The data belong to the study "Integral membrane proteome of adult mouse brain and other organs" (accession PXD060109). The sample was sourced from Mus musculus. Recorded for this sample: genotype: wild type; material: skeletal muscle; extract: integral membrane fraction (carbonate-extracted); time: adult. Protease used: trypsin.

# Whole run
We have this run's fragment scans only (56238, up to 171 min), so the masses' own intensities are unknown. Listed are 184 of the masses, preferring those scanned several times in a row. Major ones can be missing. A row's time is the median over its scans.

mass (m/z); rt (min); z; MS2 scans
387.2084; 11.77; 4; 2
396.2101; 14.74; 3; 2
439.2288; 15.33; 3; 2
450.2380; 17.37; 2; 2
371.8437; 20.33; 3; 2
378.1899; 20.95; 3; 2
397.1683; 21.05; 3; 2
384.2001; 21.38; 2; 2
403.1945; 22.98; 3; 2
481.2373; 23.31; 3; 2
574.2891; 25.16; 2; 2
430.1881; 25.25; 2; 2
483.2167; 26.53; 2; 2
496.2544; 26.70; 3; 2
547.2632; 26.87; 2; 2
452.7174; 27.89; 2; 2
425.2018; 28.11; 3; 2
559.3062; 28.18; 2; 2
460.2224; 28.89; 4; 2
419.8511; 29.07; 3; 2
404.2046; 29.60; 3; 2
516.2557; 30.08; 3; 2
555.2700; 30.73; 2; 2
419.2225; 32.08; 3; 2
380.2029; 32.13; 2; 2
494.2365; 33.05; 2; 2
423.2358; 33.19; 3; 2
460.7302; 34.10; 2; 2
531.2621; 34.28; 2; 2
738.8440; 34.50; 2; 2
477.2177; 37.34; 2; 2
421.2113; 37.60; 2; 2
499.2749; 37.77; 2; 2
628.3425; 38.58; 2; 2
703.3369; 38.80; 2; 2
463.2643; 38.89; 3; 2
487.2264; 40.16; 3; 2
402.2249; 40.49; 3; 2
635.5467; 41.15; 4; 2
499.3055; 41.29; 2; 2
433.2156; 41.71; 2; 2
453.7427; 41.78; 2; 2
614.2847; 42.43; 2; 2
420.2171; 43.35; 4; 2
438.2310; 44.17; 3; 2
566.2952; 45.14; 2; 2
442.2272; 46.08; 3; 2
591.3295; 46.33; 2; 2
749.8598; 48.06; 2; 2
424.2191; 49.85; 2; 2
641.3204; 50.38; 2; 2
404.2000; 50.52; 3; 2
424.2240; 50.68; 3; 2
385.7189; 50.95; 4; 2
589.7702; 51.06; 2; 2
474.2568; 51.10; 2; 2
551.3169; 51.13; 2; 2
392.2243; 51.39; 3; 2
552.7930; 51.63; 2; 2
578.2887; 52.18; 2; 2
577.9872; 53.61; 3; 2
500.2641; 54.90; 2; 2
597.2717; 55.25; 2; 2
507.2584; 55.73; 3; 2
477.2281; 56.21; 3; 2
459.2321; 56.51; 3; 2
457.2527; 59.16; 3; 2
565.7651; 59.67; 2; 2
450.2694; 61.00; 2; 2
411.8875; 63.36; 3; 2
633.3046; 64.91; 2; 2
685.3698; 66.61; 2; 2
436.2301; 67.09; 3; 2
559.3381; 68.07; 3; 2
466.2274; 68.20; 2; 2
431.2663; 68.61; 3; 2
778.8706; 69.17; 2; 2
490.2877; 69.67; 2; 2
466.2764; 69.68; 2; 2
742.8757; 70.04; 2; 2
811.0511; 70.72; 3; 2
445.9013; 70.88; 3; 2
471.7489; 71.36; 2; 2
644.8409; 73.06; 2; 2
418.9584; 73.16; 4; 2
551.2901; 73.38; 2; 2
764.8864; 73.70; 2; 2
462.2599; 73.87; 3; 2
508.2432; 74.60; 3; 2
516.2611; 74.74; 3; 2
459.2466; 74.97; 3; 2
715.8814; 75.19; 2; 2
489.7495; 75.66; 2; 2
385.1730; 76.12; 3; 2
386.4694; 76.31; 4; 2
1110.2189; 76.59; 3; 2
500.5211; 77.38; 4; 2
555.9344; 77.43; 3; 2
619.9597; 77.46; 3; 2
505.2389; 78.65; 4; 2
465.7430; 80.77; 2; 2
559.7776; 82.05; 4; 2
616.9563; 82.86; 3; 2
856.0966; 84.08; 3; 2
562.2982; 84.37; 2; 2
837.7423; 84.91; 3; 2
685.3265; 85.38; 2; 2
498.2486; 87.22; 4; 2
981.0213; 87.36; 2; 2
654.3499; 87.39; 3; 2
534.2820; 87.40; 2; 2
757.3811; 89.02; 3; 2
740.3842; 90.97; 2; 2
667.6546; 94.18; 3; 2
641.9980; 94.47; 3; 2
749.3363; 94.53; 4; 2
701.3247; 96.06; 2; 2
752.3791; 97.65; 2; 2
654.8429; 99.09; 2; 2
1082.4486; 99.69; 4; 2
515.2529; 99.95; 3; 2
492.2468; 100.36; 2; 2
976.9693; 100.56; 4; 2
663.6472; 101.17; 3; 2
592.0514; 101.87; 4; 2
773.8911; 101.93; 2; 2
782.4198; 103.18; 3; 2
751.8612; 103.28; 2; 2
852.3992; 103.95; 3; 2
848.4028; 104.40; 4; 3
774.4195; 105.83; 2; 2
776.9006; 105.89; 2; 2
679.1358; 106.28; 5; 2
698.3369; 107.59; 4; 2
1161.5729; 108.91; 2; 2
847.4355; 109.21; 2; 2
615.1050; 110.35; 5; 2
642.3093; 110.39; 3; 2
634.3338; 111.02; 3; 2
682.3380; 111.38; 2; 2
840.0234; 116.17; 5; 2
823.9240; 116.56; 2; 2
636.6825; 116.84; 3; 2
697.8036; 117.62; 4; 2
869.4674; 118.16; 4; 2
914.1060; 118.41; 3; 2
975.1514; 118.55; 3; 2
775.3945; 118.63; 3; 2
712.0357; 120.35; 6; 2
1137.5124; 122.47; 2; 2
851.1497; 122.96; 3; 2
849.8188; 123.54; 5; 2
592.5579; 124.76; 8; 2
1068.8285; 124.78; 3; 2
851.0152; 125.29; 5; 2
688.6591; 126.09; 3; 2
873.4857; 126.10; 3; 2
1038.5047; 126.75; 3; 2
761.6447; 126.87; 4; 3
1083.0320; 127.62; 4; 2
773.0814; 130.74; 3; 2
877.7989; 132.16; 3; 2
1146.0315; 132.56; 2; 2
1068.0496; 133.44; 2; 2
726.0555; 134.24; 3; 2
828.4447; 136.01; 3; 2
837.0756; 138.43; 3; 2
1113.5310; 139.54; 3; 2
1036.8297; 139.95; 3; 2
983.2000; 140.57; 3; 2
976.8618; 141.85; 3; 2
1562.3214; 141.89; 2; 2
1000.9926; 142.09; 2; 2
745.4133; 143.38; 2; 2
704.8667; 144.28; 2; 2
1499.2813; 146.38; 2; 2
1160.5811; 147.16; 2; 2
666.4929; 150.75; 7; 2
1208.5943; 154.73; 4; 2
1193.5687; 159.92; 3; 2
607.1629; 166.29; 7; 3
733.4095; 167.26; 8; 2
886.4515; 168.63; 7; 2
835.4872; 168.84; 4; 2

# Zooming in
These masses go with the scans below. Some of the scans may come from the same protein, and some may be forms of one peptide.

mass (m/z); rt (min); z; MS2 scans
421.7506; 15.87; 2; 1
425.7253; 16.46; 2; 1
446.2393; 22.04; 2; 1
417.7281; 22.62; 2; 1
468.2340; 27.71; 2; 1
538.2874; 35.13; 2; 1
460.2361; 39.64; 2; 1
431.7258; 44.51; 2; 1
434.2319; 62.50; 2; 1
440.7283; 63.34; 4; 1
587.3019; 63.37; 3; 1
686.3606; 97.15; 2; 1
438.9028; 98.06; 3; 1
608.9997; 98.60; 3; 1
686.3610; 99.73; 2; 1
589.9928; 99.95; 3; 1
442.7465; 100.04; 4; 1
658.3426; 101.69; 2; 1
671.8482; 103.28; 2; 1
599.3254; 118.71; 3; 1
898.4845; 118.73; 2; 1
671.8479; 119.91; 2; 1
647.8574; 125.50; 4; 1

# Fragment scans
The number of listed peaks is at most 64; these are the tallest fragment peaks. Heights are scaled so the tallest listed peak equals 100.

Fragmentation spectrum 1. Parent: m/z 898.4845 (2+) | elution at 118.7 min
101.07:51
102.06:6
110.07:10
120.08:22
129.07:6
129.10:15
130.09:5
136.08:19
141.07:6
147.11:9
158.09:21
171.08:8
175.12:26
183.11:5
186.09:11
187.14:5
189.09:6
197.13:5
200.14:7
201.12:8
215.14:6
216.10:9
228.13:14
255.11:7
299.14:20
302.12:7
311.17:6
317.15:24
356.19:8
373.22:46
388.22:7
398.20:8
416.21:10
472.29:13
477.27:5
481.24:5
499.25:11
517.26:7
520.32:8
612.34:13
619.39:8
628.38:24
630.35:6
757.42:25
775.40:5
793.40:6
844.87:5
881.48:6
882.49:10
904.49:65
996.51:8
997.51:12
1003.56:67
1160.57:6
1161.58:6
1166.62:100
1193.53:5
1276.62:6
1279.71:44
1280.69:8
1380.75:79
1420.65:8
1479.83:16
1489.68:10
Annotated peaks: {"y1": 175.12, "y3": 373.22, "y4": 472.29, "y5": 628.38, "y6": 757.42, "y7": 904.49, "y8": 1003.56, "y9": 1166.62, "y10": 1279.71, "y11": 1380.75, "y12": 1479.83, "b2": 189.09, "b3": 317.15, "b4": 416.21, "b5": 517.26, "b6": 630.35, "b7": 793.40, "y1-17": 158.09, "y3-17": 356.19, "b2-18": 171.08, "b3-18": 299.14, "b4-18": 398.20, "b5-18": 499.25, "b6-18": 612.34, "b7-18": 775.40, "a4": 388.22, "int VT-18": 183.11, "int TL-28": 187.14, "int VP": 197.13, "int QV-28": 200.14, "int VT": 201.12, "int TL": 215.14, "int SQ": 216.10, "int QV": 228.13, "int VTLY": 477.27, "immonium Q": 101.07, "immonium E": 102.06, "immonium F": 120.08, "immonium Y": 136.08}
Peptide: TSQVTLYVFEK(fo)VPTR
Confidence in the match: probable
Also possible: none in contention
From: Myelin protein P0 (Mpz, P27573)

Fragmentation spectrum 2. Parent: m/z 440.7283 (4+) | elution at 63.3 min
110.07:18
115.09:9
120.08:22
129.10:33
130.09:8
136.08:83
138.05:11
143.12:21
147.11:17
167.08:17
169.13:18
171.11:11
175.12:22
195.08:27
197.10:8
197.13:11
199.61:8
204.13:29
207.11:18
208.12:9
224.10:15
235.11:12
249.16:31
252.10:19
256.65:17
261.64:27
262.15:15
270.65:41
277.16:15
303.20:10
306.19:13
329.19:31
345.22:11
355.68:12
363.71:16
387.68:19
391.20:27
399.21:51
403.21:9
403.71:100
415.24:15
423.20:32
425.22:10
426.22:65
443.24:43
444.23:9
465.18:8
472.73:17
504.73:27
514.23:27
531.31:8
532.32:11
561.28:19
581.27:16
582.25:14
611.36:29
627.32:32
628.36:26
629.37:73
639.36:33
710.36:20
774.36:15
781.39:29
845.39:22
Annotated peaks: {"y1": 175.12, "y2": 262.15, "y3": 399.21, "y4": 514.23, "y5": 627.32, "y6": 774.36, "y6^2": 387.68, "y7": 845.39, "y7^2": 423.20, "y8^2": 504.73, "b4": 443.24, "b5^2": 270.65, "b6": 639.36, "y6-64": 710.36, "y6-64^2": 355.68, "y7-64": 781.39, "y7-64^2": 391.20, "y8-64^2": 472.73, "b2-17": 197.10, "b4-18": 425.22, "b5-18^2": 261.64, "a4": 415.24, "a6": 611.36, "immonium H": 110.07, "immonium Y": 136.08}
Peptide: GRQTPVLYAM(ox)LDHSR
Confidence in the match: confident
Also possible: none in contention
From: Myelin protein P0 (Mpz, P27573)

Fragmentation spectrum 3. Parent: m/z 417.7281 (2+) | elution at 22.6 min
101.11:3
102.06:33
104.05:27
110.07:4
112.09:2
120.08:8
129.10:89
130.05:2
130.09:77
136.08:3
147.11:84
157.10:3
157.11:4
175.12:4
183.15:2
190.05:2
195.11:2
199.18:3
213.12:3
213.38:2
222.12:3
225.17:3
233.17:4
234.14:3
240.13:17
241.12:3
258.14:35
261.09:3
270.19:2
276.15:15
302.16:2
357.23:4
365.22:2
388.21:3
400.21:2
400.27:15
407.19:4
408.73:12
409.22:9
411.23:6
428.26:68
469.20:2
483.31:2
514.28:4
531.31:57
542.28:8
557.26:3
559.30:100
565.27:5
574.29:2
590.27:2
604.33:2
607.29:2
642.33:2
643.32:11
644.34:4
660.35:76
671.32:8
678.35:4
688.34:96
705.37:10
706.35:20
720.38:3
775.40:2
Annotated peaks: {"y1": 147.11, "y2": 276.15, "y3": 407.19, "y5": 565.27, "y6": 678.35, "b2": 270.19, "b3": 357.23, "b4": 428.26, "b5": 559.30, "b6": 688.34, "y1-18": 129.10, "y1-17": 130.09, "y2-18": 258.14, "b4-17": 411.23, "b5-17": 542.28, "b6-17": 671.32, "a4": 400.27, "a5": 531.31, "a6": 660.35, "prec-18^2": 408.73, "prec-17^2": 409.22, "int ME": 261.09, "immonium K": 101.11, "immonium E": 102.06, "immonium M": 104.05, "immonium R-17": 112.09}
Peptide: RLSAMEK
Confidence in the match: confident
Also possible: none in contention
From: Myelin protein P0 (Mpz, P27573)

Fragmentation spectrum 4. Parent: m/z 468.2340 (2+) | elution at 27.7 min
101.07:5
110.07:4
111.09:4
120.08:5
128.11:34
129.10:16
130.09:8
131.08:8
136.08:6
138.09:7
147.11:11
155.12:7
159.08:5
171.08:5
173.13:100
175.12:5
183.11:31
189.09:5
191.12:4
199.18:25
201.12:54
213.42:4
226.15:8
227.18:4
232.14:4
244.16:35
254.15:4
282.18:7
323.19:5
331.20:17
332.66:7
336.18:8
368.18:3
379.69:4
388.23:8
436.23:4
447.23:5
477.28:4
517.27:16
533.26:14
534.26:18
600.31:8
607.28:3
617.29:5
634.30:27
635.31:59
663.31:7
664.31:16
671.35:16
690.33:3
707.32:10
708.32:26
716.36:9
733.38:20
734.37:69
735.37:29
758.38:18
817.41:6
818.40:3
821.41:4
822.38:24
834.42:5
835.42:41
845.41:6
Annotated peaks: {"y1": 175.12, "y2": 232.14, "y3": 388.23, "y4": 517.27, "y5": 664.31, "y5^2": 332.66, "y6^2": 368.18, "y7": 822.38, "b2": 201.12, "y5-64": 600.31, "y6-64": 671.35, "y6-64^2": 336.18, "y7-64": 758.38, "b2-18": 183.11, "b3-18": 254.15, "a2": 173.13, "a3": 244.16}
Peptide: LSAM(ox)EK(fo)GR
Confidence in the match: probable
Also possible: none in contention
From: Myelin protein P0 (Mpz, P27573)

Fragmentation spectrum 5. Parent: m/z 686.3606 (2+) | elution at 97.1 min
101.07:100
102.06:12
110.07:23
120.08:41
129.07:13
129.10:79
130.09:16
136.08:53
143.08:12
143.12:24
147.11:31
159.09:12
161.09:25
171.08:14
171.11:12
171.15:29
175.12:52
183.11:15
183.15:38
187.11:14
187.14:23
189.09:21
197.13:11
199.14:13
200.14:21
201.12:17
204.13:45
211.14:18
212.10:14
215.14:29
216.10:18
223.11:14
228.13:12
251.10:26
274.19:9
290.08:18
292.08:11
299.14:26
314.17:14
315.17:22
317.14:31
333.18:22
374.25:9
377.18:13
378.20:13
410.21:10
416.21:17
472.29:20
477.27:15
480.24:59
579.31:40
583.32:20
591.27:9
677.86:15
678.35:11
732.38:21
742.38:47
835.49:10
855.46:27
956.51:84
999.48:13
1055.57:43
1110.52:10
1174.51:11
Against scan 1, the neutral mass is about 424.25 Da lighter. Recurring here: that scan's b2 and b3. Moved by the same mass: scan 1's y6 to 333.18 (y2 here), y7 to 480.24 (y3 here), y8 to 579.31 (y4 here), y9 to 742.38 (y5 here), y10 to 855.46 (y6 here).
Annotated peaks: {"y1": 147.11, "y2": 333.18, "y3": 480.24, "y4": 579.31, "y5": 742.38, "y6": 855.46, "y7": 956.51, "y8": 1055.57, "b2": 189.09, "b3": 317.14, "y1-18": 129.10, "y1-17": 130.09, "y2-18": 315.17, "y9-18^2": 583.32, "b2-18": 171.08, "b3-18": 299.14, "a2": 161.09, "int VT-18": 183.11, "int TL-28": 187.14, "int TL-18": 197.13, "int QV-28": 200.14, "int VT": 201.12, "int TL": 215.14, "int SQ": 216.10, "int QV": 228.13, "int TLY": 378.20, "int YVF": 410.21, "int VTLY": 477.27, "immonium Q": 101.07, "immonium F": 120.08, "immonium Y": 136.08}
Peptide: TSQVTLYVFE(cam)K
Confidence in the match: likely
Also possible: TSQVTLYVFEK(cam) [unlikely]
From: Myelin protein P0 (Mpz, P27573), if the peptide is right

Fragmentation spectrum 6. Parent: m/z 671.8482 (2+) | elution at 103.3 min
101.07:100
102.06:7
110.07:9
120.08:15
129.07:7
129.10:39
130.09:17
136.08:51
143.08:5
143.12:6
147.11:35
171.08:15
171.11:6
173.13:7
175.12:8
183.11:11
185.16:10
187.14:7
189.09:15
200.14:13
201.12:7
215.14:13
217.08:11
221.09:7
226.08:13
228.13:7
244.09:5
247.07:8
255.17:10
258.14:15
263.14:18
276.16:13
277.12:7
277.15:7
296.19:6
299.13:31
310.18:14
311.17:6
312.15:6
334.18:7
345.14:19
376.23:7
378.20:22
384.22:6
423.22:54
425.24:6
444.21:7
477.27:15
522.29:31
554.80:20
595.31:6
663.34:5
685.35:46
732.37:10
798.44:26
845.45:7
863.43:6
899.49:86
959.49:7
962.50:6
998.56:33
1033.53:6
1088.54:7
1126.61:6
Annotated peaks: {"y1": 147.11, "y2": 276.16, "y3": 423.22, "y4": 522.29, "y5": 685.35, "y6": 798.44, "y7": 899.49, "y8": 998.56, "y9": 1126.61, "b2": 217.08, "b3": 345.14, "b4": 444.21, "y1-18": 129.10, "y1-17": 130.09, "y2-18": 258.14, "y5-18^2": 334.18, "y9-18^2": 554.80, "a1": 102.06, "a2": 189.09, "prec-17^2": 663.34, "int VT-28": 173.13, "int VT-18": 183.11, "int TL-28": 187.14, "int QV-28": 200.14, "int VT": 201.12, "int TL": 215.14, "int QV": 228.13, "int YV": 263.14, "int FE": 277.12, "int LY": 277.15, "int TLY": 378.20, "int VTLY": 477.27, "immonium Q": 101.07, "immonium F": 120.08, "immonium Y": 136.08}
Peptide: (fo)-TSQVTLYVFEK
Confidence in the match: likely
Also possible: TS(fo)QVTLYVFEK [unlikely]; T(fo)SQVTLYVFEK [unlikely]
From: Myelin protein P0 (Mpz, P27573)

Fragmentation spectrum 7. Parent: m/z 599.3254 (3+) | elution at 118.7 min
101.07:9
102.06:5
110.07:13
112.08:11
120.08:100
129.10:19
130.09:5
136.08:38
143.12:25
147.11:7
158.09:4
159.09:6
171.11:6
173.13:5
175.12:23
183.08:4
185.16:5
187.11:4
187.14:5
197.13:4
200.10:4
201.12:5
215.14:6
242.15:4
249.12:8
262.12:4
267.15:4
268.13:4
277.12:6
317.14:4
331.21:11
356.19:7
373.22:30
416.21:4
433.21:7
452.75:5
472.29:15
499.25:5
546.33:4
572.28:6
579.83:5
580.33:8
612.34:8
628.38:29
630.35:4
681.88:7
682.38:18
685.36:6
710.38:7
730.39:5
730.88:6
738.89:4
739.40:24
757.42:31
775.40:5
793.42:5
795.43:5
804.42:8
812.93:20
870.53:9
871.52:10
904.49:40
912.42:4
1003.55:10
Same neutral mass as scan 1, at another charge and at about the same time. Shared peaks include scan 1's b7, y1, y3, y4, y5, y6, y7 and y8.
Annotated peaks: {"y1": 175.12, "y3": 373.22, "y3^2": 187.11, "y4": 472.29, "y5": 628.38, "y6": 757.42, "y7": 904.49, "y7^2": 452.75, "y8": 1003.55, "b3": 317.14, "b4": 416.21, "b6": 630.35, "b7": 793.42, "y1-17": 158.09, "y3-17": 356.19, "y11-18^2": 681.88, "y11-17^2": 682.38, "y13-18^2": 795.43, "b5-18": 499.25, "b6-18": 612.34, "b7-18": 775.40, "int VT-28": 173.13, "int TL-28": 187.14, "int VP": 197.13, "int VT": 201.12, "int TL": 215.14, "int FE-28": 249.12, "int FE": 277.12, "int FEK(fo)": 433.21, "immonium Q": 101.07, "immonium E": 102.06, "immonium F": 120.08, "immonium Y": 136.08}
Peptide: TSQVTLYVFEK(fo)VPTR
Confidence in the match: probable
Also possible: none in contention
From: Myelin protein P0 (Mpz, P27573)

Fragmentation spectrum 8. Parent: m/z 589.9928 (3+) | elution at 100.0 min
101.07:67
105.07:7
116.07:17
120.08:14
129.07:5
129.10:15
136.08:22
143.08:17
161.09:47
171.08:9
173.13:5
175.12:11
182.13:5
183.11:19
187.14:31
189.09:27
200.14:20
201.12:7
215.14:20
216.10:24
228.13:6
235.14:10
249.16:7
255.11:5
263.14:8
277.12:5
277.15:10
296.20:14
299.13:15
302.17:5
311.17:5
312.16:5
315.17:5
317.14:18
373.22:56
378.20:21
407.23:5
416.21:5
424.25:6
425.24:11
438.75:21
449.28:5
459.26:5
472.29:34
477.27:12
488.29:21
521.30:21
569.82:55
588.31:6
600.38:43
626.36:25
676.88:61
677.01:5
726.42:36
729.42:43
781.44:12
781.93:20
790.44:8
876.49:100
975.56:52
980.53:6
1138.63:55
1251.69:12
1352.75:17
Against scan 7, this peptide measures about 28.00 Da lighter. Shared peaks include that scan's b3, b4, y1, y3 and y4. Shifted by that mass, divided by the ion's charge: scan 7's y5 to 600.38, y6 to 729.42, y7 to 876.49, y7^2 to 438.75, y8 to 975.56.
Annotated peaks: {"y1": 175.12, "y3": 373.22, "y4": 472.29, "y5": 600.38, "y6": 729.42, "y7": 876.49, "y7^2": 438.75, "y8": 975.56, "y8^2": 488.29, "y9": 1138.63, "y9^2": 569.82, "y10^2": 626.36, "y11": 1352.75, "y11^2": 676.88, "y12^2": 726.42, "y13^2": 790.44, "b2": 189.09, "b3": 317.14, "b4": 416.21, "y4-17^2": 228.13, "y13-18^2": 781.44, "y13-17^2": 781.93, "b2-18": 171.08, "b3-18": 299.13, "a2": 161.09, "int VT-28": 173.13, "int VT-18": 183.11, "int TL-28": 187.14, "int VT": 201.12, "int TL": 215.14, "int SQ": 216.10, "int YV-28": 235.14, "int LY-28": 249.16, "int YV": 263.14, "int FE": 277.12, "int LY": 277.15, "int SQV": 315.17, "int TLY": 378.20, "int VTLY": 477.27, "immonium Q": 101.07, "immonium F": 120.08, "immonium Y": 136.08}
Peptide: TSQVTLYVFEKVPTR
Confidence in the match: confident
Also possible: none in contention
From: Myelin protein P0 (Mpz, P27573)

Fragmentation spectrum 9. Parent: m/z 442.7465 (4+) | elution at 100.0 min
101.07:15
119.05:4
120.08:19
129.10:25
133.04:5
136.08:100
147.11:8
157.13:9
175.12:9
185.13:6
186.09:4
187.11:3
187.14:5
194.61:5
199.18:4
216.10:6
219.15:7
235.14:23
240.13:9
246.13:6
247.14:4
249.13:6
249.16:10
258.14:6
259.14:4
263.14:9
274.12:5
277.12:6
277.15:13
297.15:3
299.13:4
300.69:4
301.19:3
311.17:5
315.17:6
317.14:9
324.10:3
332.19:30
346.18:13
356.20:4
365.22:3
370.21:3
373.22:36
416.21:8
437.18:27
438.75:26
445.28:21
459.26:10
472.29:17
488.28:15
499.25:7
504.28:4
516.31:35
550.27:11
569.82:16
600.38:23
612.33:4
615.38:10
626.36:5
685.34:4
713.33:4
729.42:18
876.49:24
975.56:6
The same neutral mass as scan 8, at another charge and at about the same time. The peaks in common include that scan's y5, y6, y7, y7^2, y8, y8^2, y9^2 and y10^2.
Annotated peaks: {"y1": 175.12, "y3": 373.22, "y3^2": 187.11, "y4": 472.29, "y5": 600.38, "y5^2": 300.69, "y6": 729.42, "y6^2": 365.22, "y7": 876.49, "y7^2": 438.75, "y8": 975.56, "y8^2": 488.28, "y9^2": 569.82, "y10^2": 626.36, "b3": 317.14, "b4": 416.21, "y2-17": 259.14, "b3-18": 299.13, "b5-18": 499.25, "b6-18": 612.33, "int SQ": 216.10, "int VF-28": 219.15, "int YV-28": 235.14, "int EK-18": 240.13, "int VF": 247.14, "int EK": 258.14, "int YV": 263.14, "int FE": 277.12, "int SQV-18": 297.15, "int SQV": 315.17, "int VFEK": 504.28, "immonium Q": 101.07, "immonium F": 120.08, "immonium Y": 136.08}
Peptide: TSQVTLYVFEKVPTR
Confidence in the match: confident
Also possible: none in contention
From: Myelin protein P0 (Mpz, P27573)
Probably mixed in: LYC(cam)IYVAIGQK, 3+, precursor 443.24. Ions: y1 147.11, b2 277.15, y3 332.19, b3 437.18, y4 445.28, y5 516.31, b4 550.27, y6 615.38, b5 713.33

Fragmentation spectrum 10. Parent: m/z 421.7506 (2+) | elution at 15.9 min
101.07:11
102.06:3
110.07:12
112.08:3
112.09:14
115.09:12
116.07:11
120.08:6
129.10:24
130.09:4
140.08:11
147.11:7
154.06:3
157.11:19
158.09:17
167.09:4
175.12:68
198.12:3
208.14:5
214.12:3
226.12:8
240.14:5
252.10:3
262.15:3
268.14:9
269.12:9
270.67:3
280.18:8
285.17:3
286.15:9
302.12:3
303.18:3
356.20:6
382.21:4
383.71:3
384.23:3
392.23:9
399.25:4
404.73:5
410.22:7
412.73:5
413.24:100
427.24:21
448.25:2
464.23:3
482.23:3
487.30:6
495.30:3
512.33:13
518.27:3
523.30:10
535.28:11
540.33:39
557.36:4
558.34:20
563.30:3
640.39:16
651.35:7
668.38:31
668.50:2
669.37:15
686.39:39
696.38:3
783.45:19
Annotated peaks: {"y1": 175.12, "y2": 303.18, "y4": 487.30, "y5": 558.34, "y6": 686.39, "b2": 285.17, "b3": 356.20, "b4": 427.24, "b4^2": 214.12, "b5": 540.33, "b5^2": 270.67, "b6": 668.38, "y1-18": 157.11, "y1-17": 158.09, "y2-17": 286.15, "y6-17": 669.37, "b2-17": 268.14, "b4-17": 410.22, "b5-17": 523.30, "b5-17^2": 262.15, "b6-17": 651.35, "a4": 399.25, "a5": 512.33, "a6": 640.39, "prec-17^2": 413.24, "int QAAL": 384.23, "immonium Q": 101.07, "immonium R-17": 112.09}
Peptide: RQAALQR
Confidence in the match: confident
Also possible: none in contention
From: Myelin protein P0 (Mpz, P27573)

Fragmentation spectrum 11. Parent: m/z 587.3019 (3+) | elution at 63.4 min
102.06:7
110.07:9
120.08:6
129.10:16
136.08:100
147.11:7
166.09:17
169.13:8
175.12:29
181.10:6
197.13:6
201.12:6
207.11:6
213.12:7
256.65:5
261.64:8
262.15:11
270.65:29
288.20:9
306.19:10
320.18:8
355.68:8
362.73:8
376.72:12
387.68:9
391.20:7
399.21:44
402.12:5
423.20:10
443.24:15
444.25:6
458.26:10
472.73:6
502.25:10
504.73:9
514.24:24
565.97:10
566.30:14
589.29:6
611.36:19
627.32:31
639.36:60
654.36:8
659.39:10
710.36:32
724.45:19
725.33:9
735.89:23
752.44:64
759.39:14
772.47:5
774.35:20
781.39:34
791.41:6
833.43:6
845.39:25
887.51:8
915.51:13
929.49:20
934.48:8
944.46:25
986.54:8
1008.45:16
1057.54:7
Same neutral mass as scan 2, at another charge and at about the same time. Recurring here: scan 2's y3, y4, y5, y6, y6^2, y7, y7^2 and y8^2.
Annotated peaks: {"y1": 175.12, "y2": 262.15, "y3": 399.21, "y4": 514.24, "y5": 627.32, "y6": 774.35, "y6^2": 387.68, "y7": 845.39, "y7^2": 423.20, "y8": 1008.45, "y8^2": 504.73, "b4": 443.24, "b5^2": 270.65, "b6": 639.36, "b6^2": 320.18, "b7": 752.44, "b7^2": 376.72, "b8": 915.51, "b8^2": 458.26, "b9": 986.54, "y6-64": 710.36, "y6-64^2": 355.68, "y7-64": 781.39, "y7-64^2": 391.20, "y8-64": 944.46, "y8-64^2": 472.73, "y9-64": 1057.54, "b5-18^2": 261.64, "a6": 611.36, "a7": 724.45, "a8": 887.51, "prec-64^3": 565.97, "int PV-28": 169.13, "int PV": 197.13, "immonium H": 110.07, "immonium Y": 136.08, "prec-64^3 iso1": 566.30}
Peptide: GRQTPVLYAM(ox)LDHSR
Confidence in the match: confident
Also possible: none in contention
From: Myelin protein P0 (Mpz, P27573)

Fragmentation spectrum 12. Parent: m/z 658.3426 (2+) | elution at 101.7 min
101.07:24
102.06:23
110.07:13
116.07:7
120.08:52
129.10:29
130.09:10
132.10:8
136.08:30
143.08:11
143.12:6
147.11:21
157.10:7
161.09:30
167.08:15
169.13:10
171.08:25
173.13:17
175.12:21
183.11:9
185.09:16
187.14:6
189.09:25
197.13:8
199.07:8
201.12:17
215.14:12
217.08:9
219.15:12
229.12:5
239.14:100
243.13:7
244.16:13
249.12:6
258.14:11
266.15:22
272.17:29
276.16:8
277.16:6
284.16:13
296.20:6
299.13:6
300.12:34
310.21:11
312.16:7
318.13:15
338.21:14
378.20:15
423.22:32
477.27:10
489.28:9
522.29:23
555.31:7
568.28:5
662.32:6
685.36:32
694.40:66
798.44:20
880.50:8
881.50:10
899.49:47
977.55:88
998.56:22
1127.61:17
Annotated peaks: {"y1": 147.11, "y2": 276.16, "y3": 423.22, "y4": 522.29, "y5": 685.36, "y6": 798.44, "y7": 899.49, "y8": 998.56, "y9": 1127.61, "b2": 189.09, "b3": 318.13, "y1-18": 129.10, "y1-17": 130.09, "y2-18": 258.14, "b2-18": 171.08, "b3-18": 300.12, "a2": 161.09, "int TLY": 378.20, "int VTLY": 477.27, "immonium E": 102.06, "immonium F": 120.08, "immonium Y": 136.08}
Peptide: TSQ(deam)VTLYVFEK
Confidence in the match: confident
Also possible: none in contention
From: Myelin protein P0 (Mpz, P27573)

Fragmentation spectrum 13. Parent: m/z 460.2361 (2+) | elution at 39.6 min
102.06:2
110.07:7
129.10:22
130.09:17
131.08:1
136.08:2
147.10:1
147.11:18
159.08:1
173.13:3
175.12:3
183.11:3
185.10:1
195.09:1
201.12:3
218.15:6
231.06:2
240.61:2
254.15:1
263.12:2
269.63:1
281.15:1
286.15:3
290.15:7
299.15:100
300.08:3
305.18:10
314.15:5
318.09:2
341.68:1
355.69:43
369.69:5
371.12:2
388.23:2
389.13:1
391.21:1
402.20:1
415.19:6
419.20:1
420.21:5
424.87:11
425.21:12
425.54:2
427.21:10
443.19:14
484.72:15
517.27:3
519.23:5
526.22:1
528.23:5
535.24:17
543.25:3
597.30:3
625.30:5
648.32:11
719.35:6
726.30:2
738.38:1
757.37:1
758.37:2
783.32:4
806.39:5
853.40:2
Annotated peaks: {"y1": 175.12, "y3": 388.23, "y4": 517.27, "y5": 648.32, "y6": 719.35, "y7": 806.39, "b2": 201.12, "b2-18": 183.11, "b3-18": 254.15, "a2": 173.13, "immonium E": 102.06}
Peptide: LSAMEK(fo)GR
Confidence in the match: possible
Also possible: none in contention
From: Myelin protein P0 (Mpz, P27573), if the peptide is right

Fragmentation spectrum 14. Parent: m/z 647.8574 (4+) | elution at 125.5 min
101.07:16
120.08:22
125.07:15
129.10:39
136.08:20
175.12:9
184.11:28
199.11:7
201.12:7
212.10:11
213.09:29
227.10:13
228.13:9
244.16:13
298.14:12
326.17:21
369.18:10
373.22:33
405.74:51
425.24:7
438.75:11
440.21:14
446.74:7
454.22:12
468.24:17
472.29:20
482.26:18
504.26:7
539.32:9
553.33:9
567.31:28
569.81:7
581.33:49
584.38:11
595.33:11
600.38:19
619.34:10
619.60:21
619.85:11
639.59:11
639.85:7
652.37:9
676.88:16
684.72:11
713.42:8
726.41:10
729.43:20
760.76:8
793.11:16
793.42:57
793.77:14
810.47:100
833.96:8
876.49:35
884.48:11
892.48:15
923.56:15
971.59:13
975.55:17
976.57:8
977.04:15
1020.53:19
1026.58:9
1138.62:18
Compared with scan 9, this peptide measures about 820.44 Da heavier. Recurring here: that scan's y3, y4, y5, y6, y7, y7^2, y8 and y9^2.
Annotated peaks: {"y1": 175.12, "y3": 373.22, "y4": 472.29, "y5": 600.38, "y6": 729.43, "y7": 876.49, "y7^2": 438.75, "y8": 975.55, "y9": 1138.62, "y9^2": 569.81, "y11^2": 676.88, "y12^2": 726.41, "y14^2": 833.96, "y15^2": 884.48, "y17^2": 977.04, "y18^2": 1026.58, "y18^3": 684.72, "y20^3": 760.76, "y21^3": 793.11, "y22^4": 619.34, "b2": 212.10, "y4-17^2": 228.13, "a2": 184.11, "int PDI": 326.17, "int PDIV": 425.24, "int PDIVG": 482.26, "immonium Q": 101.07, "immonium F": 120.08, "immonium Y": 136.08, "y22^4 iso1": 619.60, "y22^4 iso2": 619.85}
Peptide: NPPDIVGKTSQVTLYVFEKVPTR
Confidence in the match: confident
Also possible: none in contention
From: Myelin protein P0 (Mpz, P27573)

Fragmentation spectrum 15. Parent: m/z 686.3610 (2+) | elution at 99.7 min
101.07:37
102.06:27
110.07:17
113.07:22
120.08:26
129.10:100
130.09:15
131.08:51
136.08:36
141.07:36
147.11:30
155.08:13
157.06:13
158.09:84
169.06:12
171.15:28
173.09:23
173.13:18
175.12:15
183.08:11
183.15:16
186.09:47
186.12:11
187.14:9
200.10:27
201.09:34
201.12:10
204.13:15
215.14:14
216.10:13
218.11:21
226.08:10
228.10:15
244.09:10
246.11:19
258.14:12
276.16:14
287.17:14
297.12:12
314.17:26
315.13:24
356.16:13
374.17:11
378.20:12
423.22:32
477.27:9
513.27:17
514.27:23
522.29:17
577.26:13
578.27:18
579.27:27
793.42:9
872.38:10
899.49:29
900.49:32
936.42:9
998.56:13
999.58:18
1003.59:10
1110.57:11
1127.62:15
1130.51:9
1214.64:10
Against scan 12, this peptide measures about 56.04 Da heavier. The peaks in common include that scan's y1, y2, y3, y4, y7 and y8. Moved by the same mass: scan 12's b3 to 374.17.
Annotated peaks: {"y1": 147.11, "y2": 276.16, "y3": 423.22, "y4": 522.29, "y7": 899.49, "y8": 998.56, "b2": 246.11, "b3": 374.17, "y1-18": 129.10, "y1-17": 130.09, "y2-18": 258.14, "b2-18": 228.10, "b3-18": 356.16, "a1": 131.08, "a2": 218.11, "int TLY": 378.20, "int VTLY": 477.27, "immonium Q": 101.07, "immonium E": 102.06, "immonium F": 120.08, "immonium Y": 136.08, "y7 iso1": 900.49}
Peptide: (cam)-TSQVTLYVFEK
Confidence in the match: likely
Also possible: none in contention
From: Myelin protein P0 (Mpz, P27573), if the peptide is right

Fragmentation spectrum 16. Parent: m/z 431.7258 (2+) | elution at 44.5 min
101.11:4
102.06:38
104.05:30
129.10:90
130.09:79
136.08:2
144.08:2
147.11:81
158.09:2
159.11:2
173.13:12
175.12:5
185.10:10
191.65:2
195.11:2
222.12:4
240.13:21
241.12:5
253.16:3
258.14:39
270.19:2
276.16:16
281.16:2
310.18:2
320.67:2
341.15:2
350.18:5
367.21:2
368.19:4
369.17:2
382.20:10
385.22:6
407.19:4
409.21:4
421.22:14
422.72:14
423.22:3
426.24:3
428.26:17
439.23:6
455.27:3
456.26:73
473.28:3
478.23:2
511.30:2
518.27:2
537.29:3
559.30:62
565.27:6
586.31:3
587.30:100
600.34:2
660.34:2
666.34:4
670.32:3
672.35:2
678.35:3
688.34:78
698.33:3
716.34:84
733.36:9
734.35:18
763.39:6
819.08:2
Against scan 3, the neutral mass is about 28.00 Da heavier. Shared peaks include that scan's y1, y2, y3, y5 and y6. Shifted by that mass: that scan's b3 to 385.22, b4 to 456.26, b5 to 587.30, b6 to 716.34.
Annotated peaks: {"y1": 147.11, "y2": 276.16, "y3": 407.19, "y4": 478.23, "y5": 565.27, "y6": 678.35, "b1": 185.10, "b3": 385.22, "b4": 456.26, "b5": 587.30, "b6": 716.34, "y1-18": 129.10, "y1-17": 130.09, "y2-18": 258.14, "y6-18": 660.34, "b2-17": 281.16, "b3-18": 367.21, "b3-17": 368.19, "b4-17": 439.23, "b6-18": 698.33, "a2": 270.19, "a4": 428.26, "a5": 559.30, "a6": 688.34, "prec-18^2": 422.72, "prec-17^2": 423.22, "immonium K": 101.11, "immonium E": 102.06, "immonium M": 104.05}
Peptide: (fo)-RLSAMEK
Confidence in the match: probable
Also possible: none in contention
From: Myelin protein P0 (Mpz, P27573)

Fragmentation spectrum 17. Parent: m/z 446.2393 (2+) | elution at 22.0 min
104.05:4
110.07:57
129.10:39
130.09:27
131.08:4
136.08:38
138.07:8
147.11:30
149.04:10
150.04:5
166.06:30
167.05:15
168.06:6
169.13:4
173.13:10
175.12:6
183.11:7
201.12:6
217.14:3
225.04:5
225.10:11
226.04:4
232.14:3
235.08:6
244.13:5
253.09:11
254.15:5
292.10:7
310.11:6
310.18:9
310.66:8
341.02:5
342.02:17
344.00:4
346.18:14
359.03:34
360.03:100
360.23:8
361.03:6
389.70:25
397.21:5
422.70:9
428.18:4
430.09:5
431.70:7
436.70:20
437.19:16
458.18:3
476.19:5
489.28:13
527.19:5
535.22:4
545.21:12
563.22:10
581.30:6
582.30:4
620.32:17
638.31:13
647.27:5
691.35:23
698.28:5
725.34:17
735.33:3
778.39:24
Against scan 4, the neutral mass is about 43.99 Da lighter. The peaks in common include that scan's b2, y1 and y2. Shifted by that mass, divided by the ion's charge: that scan's y5 to 620.32, y5^2 to 310.66, y6^2 to 346.18, y7 to 778.39.
Annotated peaks: {"y1": 175.12, "y2": 232.14, "y3": 360.23, "y4": 489.28, "y5": 620.32, "y5^2": 310.66, "y6": 691.35, "y6^2": 346.18, "y7": 778.39, "y7^2": 389.70, "b2": 201.12, "b2-18": 183.11, "b3-18": 254.15, "a2": 173.13, "immonium M": 104.05}
Peptide: LSAMEKGR
Confidence in the match: confident
Also possible: none in contention
From: Myelin protein P0 (Mpz, P27573)

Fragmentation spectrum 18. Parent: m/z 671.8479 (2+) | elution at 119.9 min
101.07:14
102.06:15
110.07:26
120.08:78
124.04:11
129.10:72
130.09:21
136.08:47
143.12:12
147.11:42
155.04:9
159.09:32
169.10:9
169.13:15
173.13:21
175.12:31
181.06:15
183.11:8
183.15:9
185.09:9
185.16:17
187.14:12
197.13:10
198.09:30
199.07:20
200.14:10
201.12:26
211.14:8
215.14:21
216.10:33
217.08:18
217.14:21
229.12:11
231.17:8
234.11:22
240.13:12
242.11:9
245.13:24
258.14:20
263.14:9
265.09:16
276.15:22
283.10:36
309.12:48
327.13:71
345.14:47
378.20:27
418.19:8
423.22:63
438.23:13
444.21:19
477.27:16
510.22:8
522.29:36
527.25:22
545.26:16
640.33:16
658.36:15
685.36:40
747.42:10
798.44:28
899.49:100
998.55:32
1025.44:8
Relative to scan 12, the neutral mass is about 27.01 Da heavier. The peaks in common include that scan's y1, y2, y3, y4, y5, y6, y7 and y8. Shifted by that mass: scan 12's b3 to 345.14.
Annotated peaks: {"y1": 147.11, "y2": 276.15, "y3": 423.22, "y4": 522.29, "y5": 685.36, "y6": 798.44, "y7": 899.49, "y8": 998.55, "b2": 217.08, "b3": 345.14, "b4": 444.21, "y1-18": 129.10, "y1-17": 130.09, "y2-18": 258.14, "b2-18": 199.07, "b3-18": 327.13, "b5-18": 527.25, "b6-18": 640.33, "a1": 102.06, "int VT-28": 173.13, "int VT-18": 183.11, "int TL-28": 187.14, "int TL-18": 197.13, "int SQ-18": 198.09, "int VT": 201.12, "int TL": 215.14, "int SQ": 216.10, "int YV": 263.14, "int TLY": 378.20, "int VTLY": 477.27, "immonium Q": 101.07, "immonium F": 120.08, "immonium Y": 136.08}
Peptide: (fo)-TSQVTLYVFEK
Confidence in the match: probable
Also possible: none in contention
From: Myelin protein P0 (Mpz, P27573)

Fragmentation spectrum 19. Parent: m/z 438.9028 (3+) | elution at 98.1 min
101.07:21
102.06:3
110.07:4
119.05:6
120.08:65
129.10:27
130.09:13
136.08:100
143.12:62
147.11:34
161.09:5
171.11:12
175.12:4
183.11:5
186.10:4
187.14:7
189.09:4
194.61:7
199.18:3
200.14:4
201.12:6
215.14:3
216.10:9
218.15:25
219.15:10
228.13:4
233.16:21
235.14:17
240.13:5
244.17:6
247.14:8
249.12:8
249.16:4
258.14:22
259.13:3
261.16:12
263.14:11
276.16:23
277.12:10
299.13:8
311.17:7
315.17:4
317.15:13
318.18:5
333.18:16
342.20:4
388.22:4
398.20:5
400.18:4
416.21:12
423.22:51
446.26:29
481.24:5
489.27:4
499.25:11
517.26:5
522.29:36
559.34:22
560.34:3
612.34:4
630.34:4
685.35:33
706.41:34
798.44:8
Relative to scan 12, this peptide measures about 0.98 Da lighter. The peaks in common include that scan's b2, y1, y2, y3, y4, y5 and y6. Moved by the same mass: scan 12's b3 to 317.15.
Annotated peaks: {"y1": 147.11, "y2": 276.16, "y3": 423.22, "y4": 522.29, "y5": 685.35, "y6": 798.44, "b2": 189.09, "b3": 317.15, "b4": 416.21, "b5": 517.26, "b6": 630.34, "y1-18": 129.10, "y1-17": 130.09, "y2-18": 258.14, "b3-18": 299.13, "b4-18": 398.20, "b5-18": 499.25, "b6-18": 612.34, "a2": 161.09, "a4": 388.22, "a5": 489.27, "int VT-18": 183.11, "int TL-28": 187.14, "int QV-28": 200.14, "int VT": 201.12, "int TL": 215.14, "int SQ": 216.10, "int VF-28": 219.15, "int QV": 228.13, "int YV-28": 235.14, "int VF": 247.14, "int FE-28": 249.12, "int YV": 263.14, "int FE": 277.12, "int SQV": 315.17, "immonium Q": 101.07, "immonium E": 102.06, "immonium F": 120.08, "immonium Y": 136.08}
Peptide: TSQVTLYVFEK
Confidence in the match: confident
Also possible: none in contention
From: Myelin protein P0 (Mpz, P27573)

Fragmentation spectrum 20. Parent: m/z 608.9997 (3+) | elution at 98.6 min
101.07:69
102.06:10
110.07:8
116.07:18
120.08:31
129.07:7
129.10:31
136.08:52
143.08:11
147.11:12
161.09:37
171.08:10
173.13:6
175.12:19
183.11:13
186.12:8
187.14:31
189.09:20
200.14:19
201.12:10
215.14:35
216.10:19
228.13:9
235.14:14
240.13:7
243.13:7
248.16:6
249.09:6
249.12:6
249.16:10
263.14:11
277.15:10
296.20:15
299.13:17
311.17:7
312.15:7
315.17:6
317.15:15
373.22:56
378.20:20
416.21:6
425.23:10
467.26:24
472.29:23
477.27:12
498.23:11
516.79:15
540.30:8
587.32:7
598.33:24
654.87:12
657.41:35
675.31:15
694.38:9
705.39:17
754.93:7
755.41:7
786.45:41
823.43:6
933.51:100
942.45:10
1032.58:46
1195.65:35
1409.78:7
Compared with scan 9, this peptide measures about 57.02 Da heavier. Recurring here: that scan's b3, b4, y1, y3 and y4. Shifted by that mass, divided by the ion's charge: that scan's y5 to 657.41, y6 to 786.45, y7 to 933.51, y7^2 to 467.26, y8 to 1032.58.
Annotated peaks: {"y1": 175.12, "y3": 373.22, "y4": 472.29, "y5": 657.41, "y6": 786.45, "y7": 933.51, "y7^2": 467.26, "y8": 1032.58, "y8^2": 516.79, "y9": 1195.65, "y9^2": 598.33, "y10^2": 654.87, "y11": 1409.78, "y11^2": 705.39, "y12^2": 754.93, "b2": 189.09, "b3": 317.15, "b4": 416.21, "y4-17^2": 228.13, "b2-18": 171.08, "b3-18": 299.13, "a2": 161.09, "int VT-28": 173.13, "int VT-18": 183.11, "int TL-28": 187.14, "int VT": 201.12, "int TL": 215.14, "int SQ": 216.10, "int YV-28": 235.14, "int LY-28": 249.16, "int YV": 263.14, "int LY": 277.15, "int EK(cam)": 315.17, "int TLY": 378.20, "int VTLY": 477.27, "immonium Q": 101.07, "immonium E": 102.06, "immonium F": 120.08, "immonium Y": 136.08}
Peptide: TSQVTLYVFEK(cam)VPTR
Confidence in the match: probable
Also possible: none in contention
From: Myelin protein P0 (Mpz, P27573)

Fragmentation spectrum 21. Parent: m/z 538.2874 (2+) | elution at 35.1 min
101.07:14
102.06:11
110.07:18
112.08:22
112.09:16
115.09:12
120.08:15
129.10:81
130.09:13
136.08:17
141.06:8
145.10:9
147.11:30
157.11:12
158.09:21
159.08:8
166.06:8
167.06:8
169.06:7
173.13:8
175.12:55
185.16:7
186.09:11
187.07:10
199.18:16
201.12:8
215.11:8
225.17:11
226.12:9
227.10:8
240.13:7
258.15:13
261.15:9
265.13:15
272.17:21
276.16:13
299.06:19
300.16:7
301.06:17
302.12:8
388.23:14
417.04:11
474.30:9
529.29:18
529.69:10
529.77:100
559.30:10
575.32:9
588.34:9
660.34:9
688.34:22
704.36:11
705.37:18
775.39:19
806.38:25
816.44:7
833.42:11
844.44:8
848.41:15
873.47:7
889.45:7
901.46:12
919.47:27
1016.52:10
Against scan 3, this peptide measures about 241.12 Da heavier. Shared peaks include scan 3's b5 and b6. Shifted by that mass: that scan's y1 to 388.23 (y3 here), y5 to 806.38 (y7 here), y6 to 919.47 (y8 here).
Annotated peaks: {"y1": 175.12, "y3": 388.23, "y7": 806.38, "y8": 919.47, "b5": 559.30, "b6": 688.34, "b7": 844.44, "b8": 901.46, "y1-18": 157.11, "y1-17": 158.09, "y2-17": 215.11, "a7": 816.44, "a8": 873.47, "prec-18^2": 529.29, "prec-17^2": 529.77, "immonium E": 102.06, "immonium R-17": 112.09}
Peptide: RLSAMEK(fo)GR
Confidence in the match: probable
Also possible: none in contention
From: Myelin protein P0 (Mpz, P27573)

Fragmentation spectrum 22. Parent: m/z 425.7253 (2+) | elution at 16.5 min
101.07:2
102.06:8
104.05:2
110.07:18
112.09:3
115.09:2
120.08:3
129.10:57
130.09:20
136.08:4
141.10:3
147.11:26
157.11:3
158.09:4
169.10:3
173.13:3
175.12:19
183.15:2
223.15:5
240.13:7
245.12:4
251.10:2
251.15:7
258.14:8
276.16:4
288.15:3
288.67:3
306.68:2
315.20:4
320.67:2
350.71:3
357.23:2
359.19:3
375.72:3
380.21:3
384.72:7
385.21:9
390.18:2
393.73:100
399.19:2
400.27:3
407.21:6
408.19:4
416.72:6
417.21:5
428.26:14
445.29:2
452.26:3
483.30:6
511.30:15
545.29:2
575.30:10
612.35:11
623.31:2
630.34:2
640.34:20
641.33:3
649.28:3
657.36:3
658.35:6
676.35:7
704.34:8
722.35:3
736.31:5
Relative to scan 3, the neutral mass is about 15.99 Da heavier. Shared peaks include scan 3's b3, b4, y1 and y2. Moved by the same mass: that scan's b5 to 575.30, b6 to 704.34.
Annotated peaks: {"y1": 147.11, "y2": 276.16, "b3": 357.23, "b4": 428.26, "b5": 575.30, "b5^2": 288.15, "b6": 704.34, "y1-18": 129.10, "y1-17": 130.09, "y2-18": 258.14, "y3-64": 359.19, "y6-64": 630.34, "b5-64": 511.30, "b6-64": 640.34, "a4": 400.27, "a6": 676.35, "prec-64^2": 393.73, "prec-18^2": 416.72, "prec-17^2": 417.21, "immonium E": 102.06, "immonium M": 104.05, "immonium R-17": 112.09}
Peptide: RLSAM(ox)EK
Confidence in the match: confident
Also possible: none in contention
From: Myelin protein P0 (Mpz, P27573)

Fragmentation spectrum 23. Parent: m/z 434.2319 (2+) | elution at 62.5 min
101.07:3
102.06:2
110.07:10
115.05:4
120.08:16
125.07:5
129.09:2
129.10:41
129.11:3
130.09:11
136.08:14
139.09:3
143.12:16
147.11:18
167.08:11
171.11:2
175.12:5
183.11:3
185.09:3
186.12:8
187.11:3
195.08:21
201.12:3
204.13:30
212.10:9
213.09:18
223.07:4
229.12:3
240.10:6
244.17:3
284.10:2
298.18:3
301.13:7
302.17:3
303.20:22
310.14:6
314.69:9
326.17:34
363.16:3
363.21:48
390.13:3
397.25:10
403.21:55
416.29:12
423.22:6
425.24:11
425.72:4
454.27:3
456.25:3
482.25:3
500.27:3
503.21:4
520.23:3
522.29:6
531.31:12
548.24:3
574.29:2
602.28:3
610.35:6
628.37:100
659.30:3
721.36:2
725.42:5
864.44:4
Annotated peaks: {"y1": 147.11, "y2": 204.13, "y3": 303.20, "y4": 416.29, "y5": 531.31, "y6": 628.37, "y6^2": 314.69, "y7": 725.42, "y7^2": 363.21, "b2": 240.10, "y1-18": 129.10, "y1-17": 130.09, "y2-18": 186.12, "y2-17": 187.11, "y6-18": 610.35, "b2-17": 223.07, "b5-17": 548.24, "a1": 115.05, "a2": 212.10, "prec-17^2": 425.72, "int PD-28": 185.09, "int DI-28": 201.12, "int PD": 213.09, "int DI": 229.12, "int PPD": 310.14, "int PDI": 326.17, "int PPDI": 423.22, "int PDIV": 425.24, "int PPDIV": 522.29}
Peptide: (fo)-NPPDIVGK
Confidence in the match: likely
Also possible: none in contention
From: Myelin protein P0 (Mpz, P27573), if the peptide is right

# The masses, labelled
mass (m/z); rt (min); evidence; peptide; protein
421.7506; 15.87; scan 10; RQAALQR; Mpz
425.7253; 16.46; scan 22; RLSAM(ox)EK; Mpz
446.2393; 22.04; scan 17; LSAMEKGR; Mpz
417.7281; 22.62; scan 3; RLSAMEK; Mpz
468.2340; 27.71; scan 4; LSAM(ox)EK(fo)GR; Mpz
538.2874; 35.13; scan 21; RLSAMEK(fo)GR; Mpz
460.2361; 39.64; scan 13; LSAMEK(fo)GR (only a guess); Mpz, if the peptide is right
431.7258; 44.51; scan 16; (fo)-RLSAMEK; Mpz
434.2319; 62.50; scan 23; (fo)-NPPDIVGK (uncertain); Mpz, if the peptide is right
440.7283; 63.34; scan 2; GRQTPVLYAM(ox)LDHSR; Mpz
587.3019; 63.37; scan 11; GRQTPVLYAM(ox)LDHSR; Mpz
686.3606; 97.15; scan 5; TSQVTLYVFE(cam)K (uncertain); Mpz, if the peptide is right
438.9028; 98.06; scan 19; TSQVTLYVFEK; Mpz
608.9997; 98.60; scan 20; TSQVTLYVFEK(cam)VPTR; Mpz
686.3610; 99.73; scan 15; (cam)-TSQVTLYVFEK (uncertain); Mpz, if the peptide is right
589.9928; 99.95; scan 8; TSQVTLYVFEKVPTR; Mpz
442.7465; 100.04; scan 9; TSQVTLYVFEKVPTR; Mpz
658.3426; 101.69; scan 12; TSQ(deam)VTLYVFEK; Mpz
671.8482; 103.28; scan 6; (fo)-TSQVTLYVFEK (site uncertain); Mpz
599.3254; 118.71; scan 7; TSQVTLYVFEK(fo)VPTR; Mpz
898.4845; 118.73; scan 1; TSQVTLYVFEK(fo)VPTR; Mpz
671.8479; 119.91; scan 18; (fo)-TSQVTLYVFEK; Mpz
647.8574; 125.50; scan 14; NPPDIVGKTSQVTLYVFEKVPTR; Mpz

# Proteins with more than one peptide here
- Scans 1, 2, 3, 4, 6, 7, 8, 9, 10, 11, 12, 14, 16, 17, 18, 19, 20, 21 and 22: 8 peptides of Myelin protein P0 (Mpz, P27573). These scans cover residues 131-153, 186-201 and 213-227 of its 248 residues. Scans 5, 13, 15 and 23 may belong here too.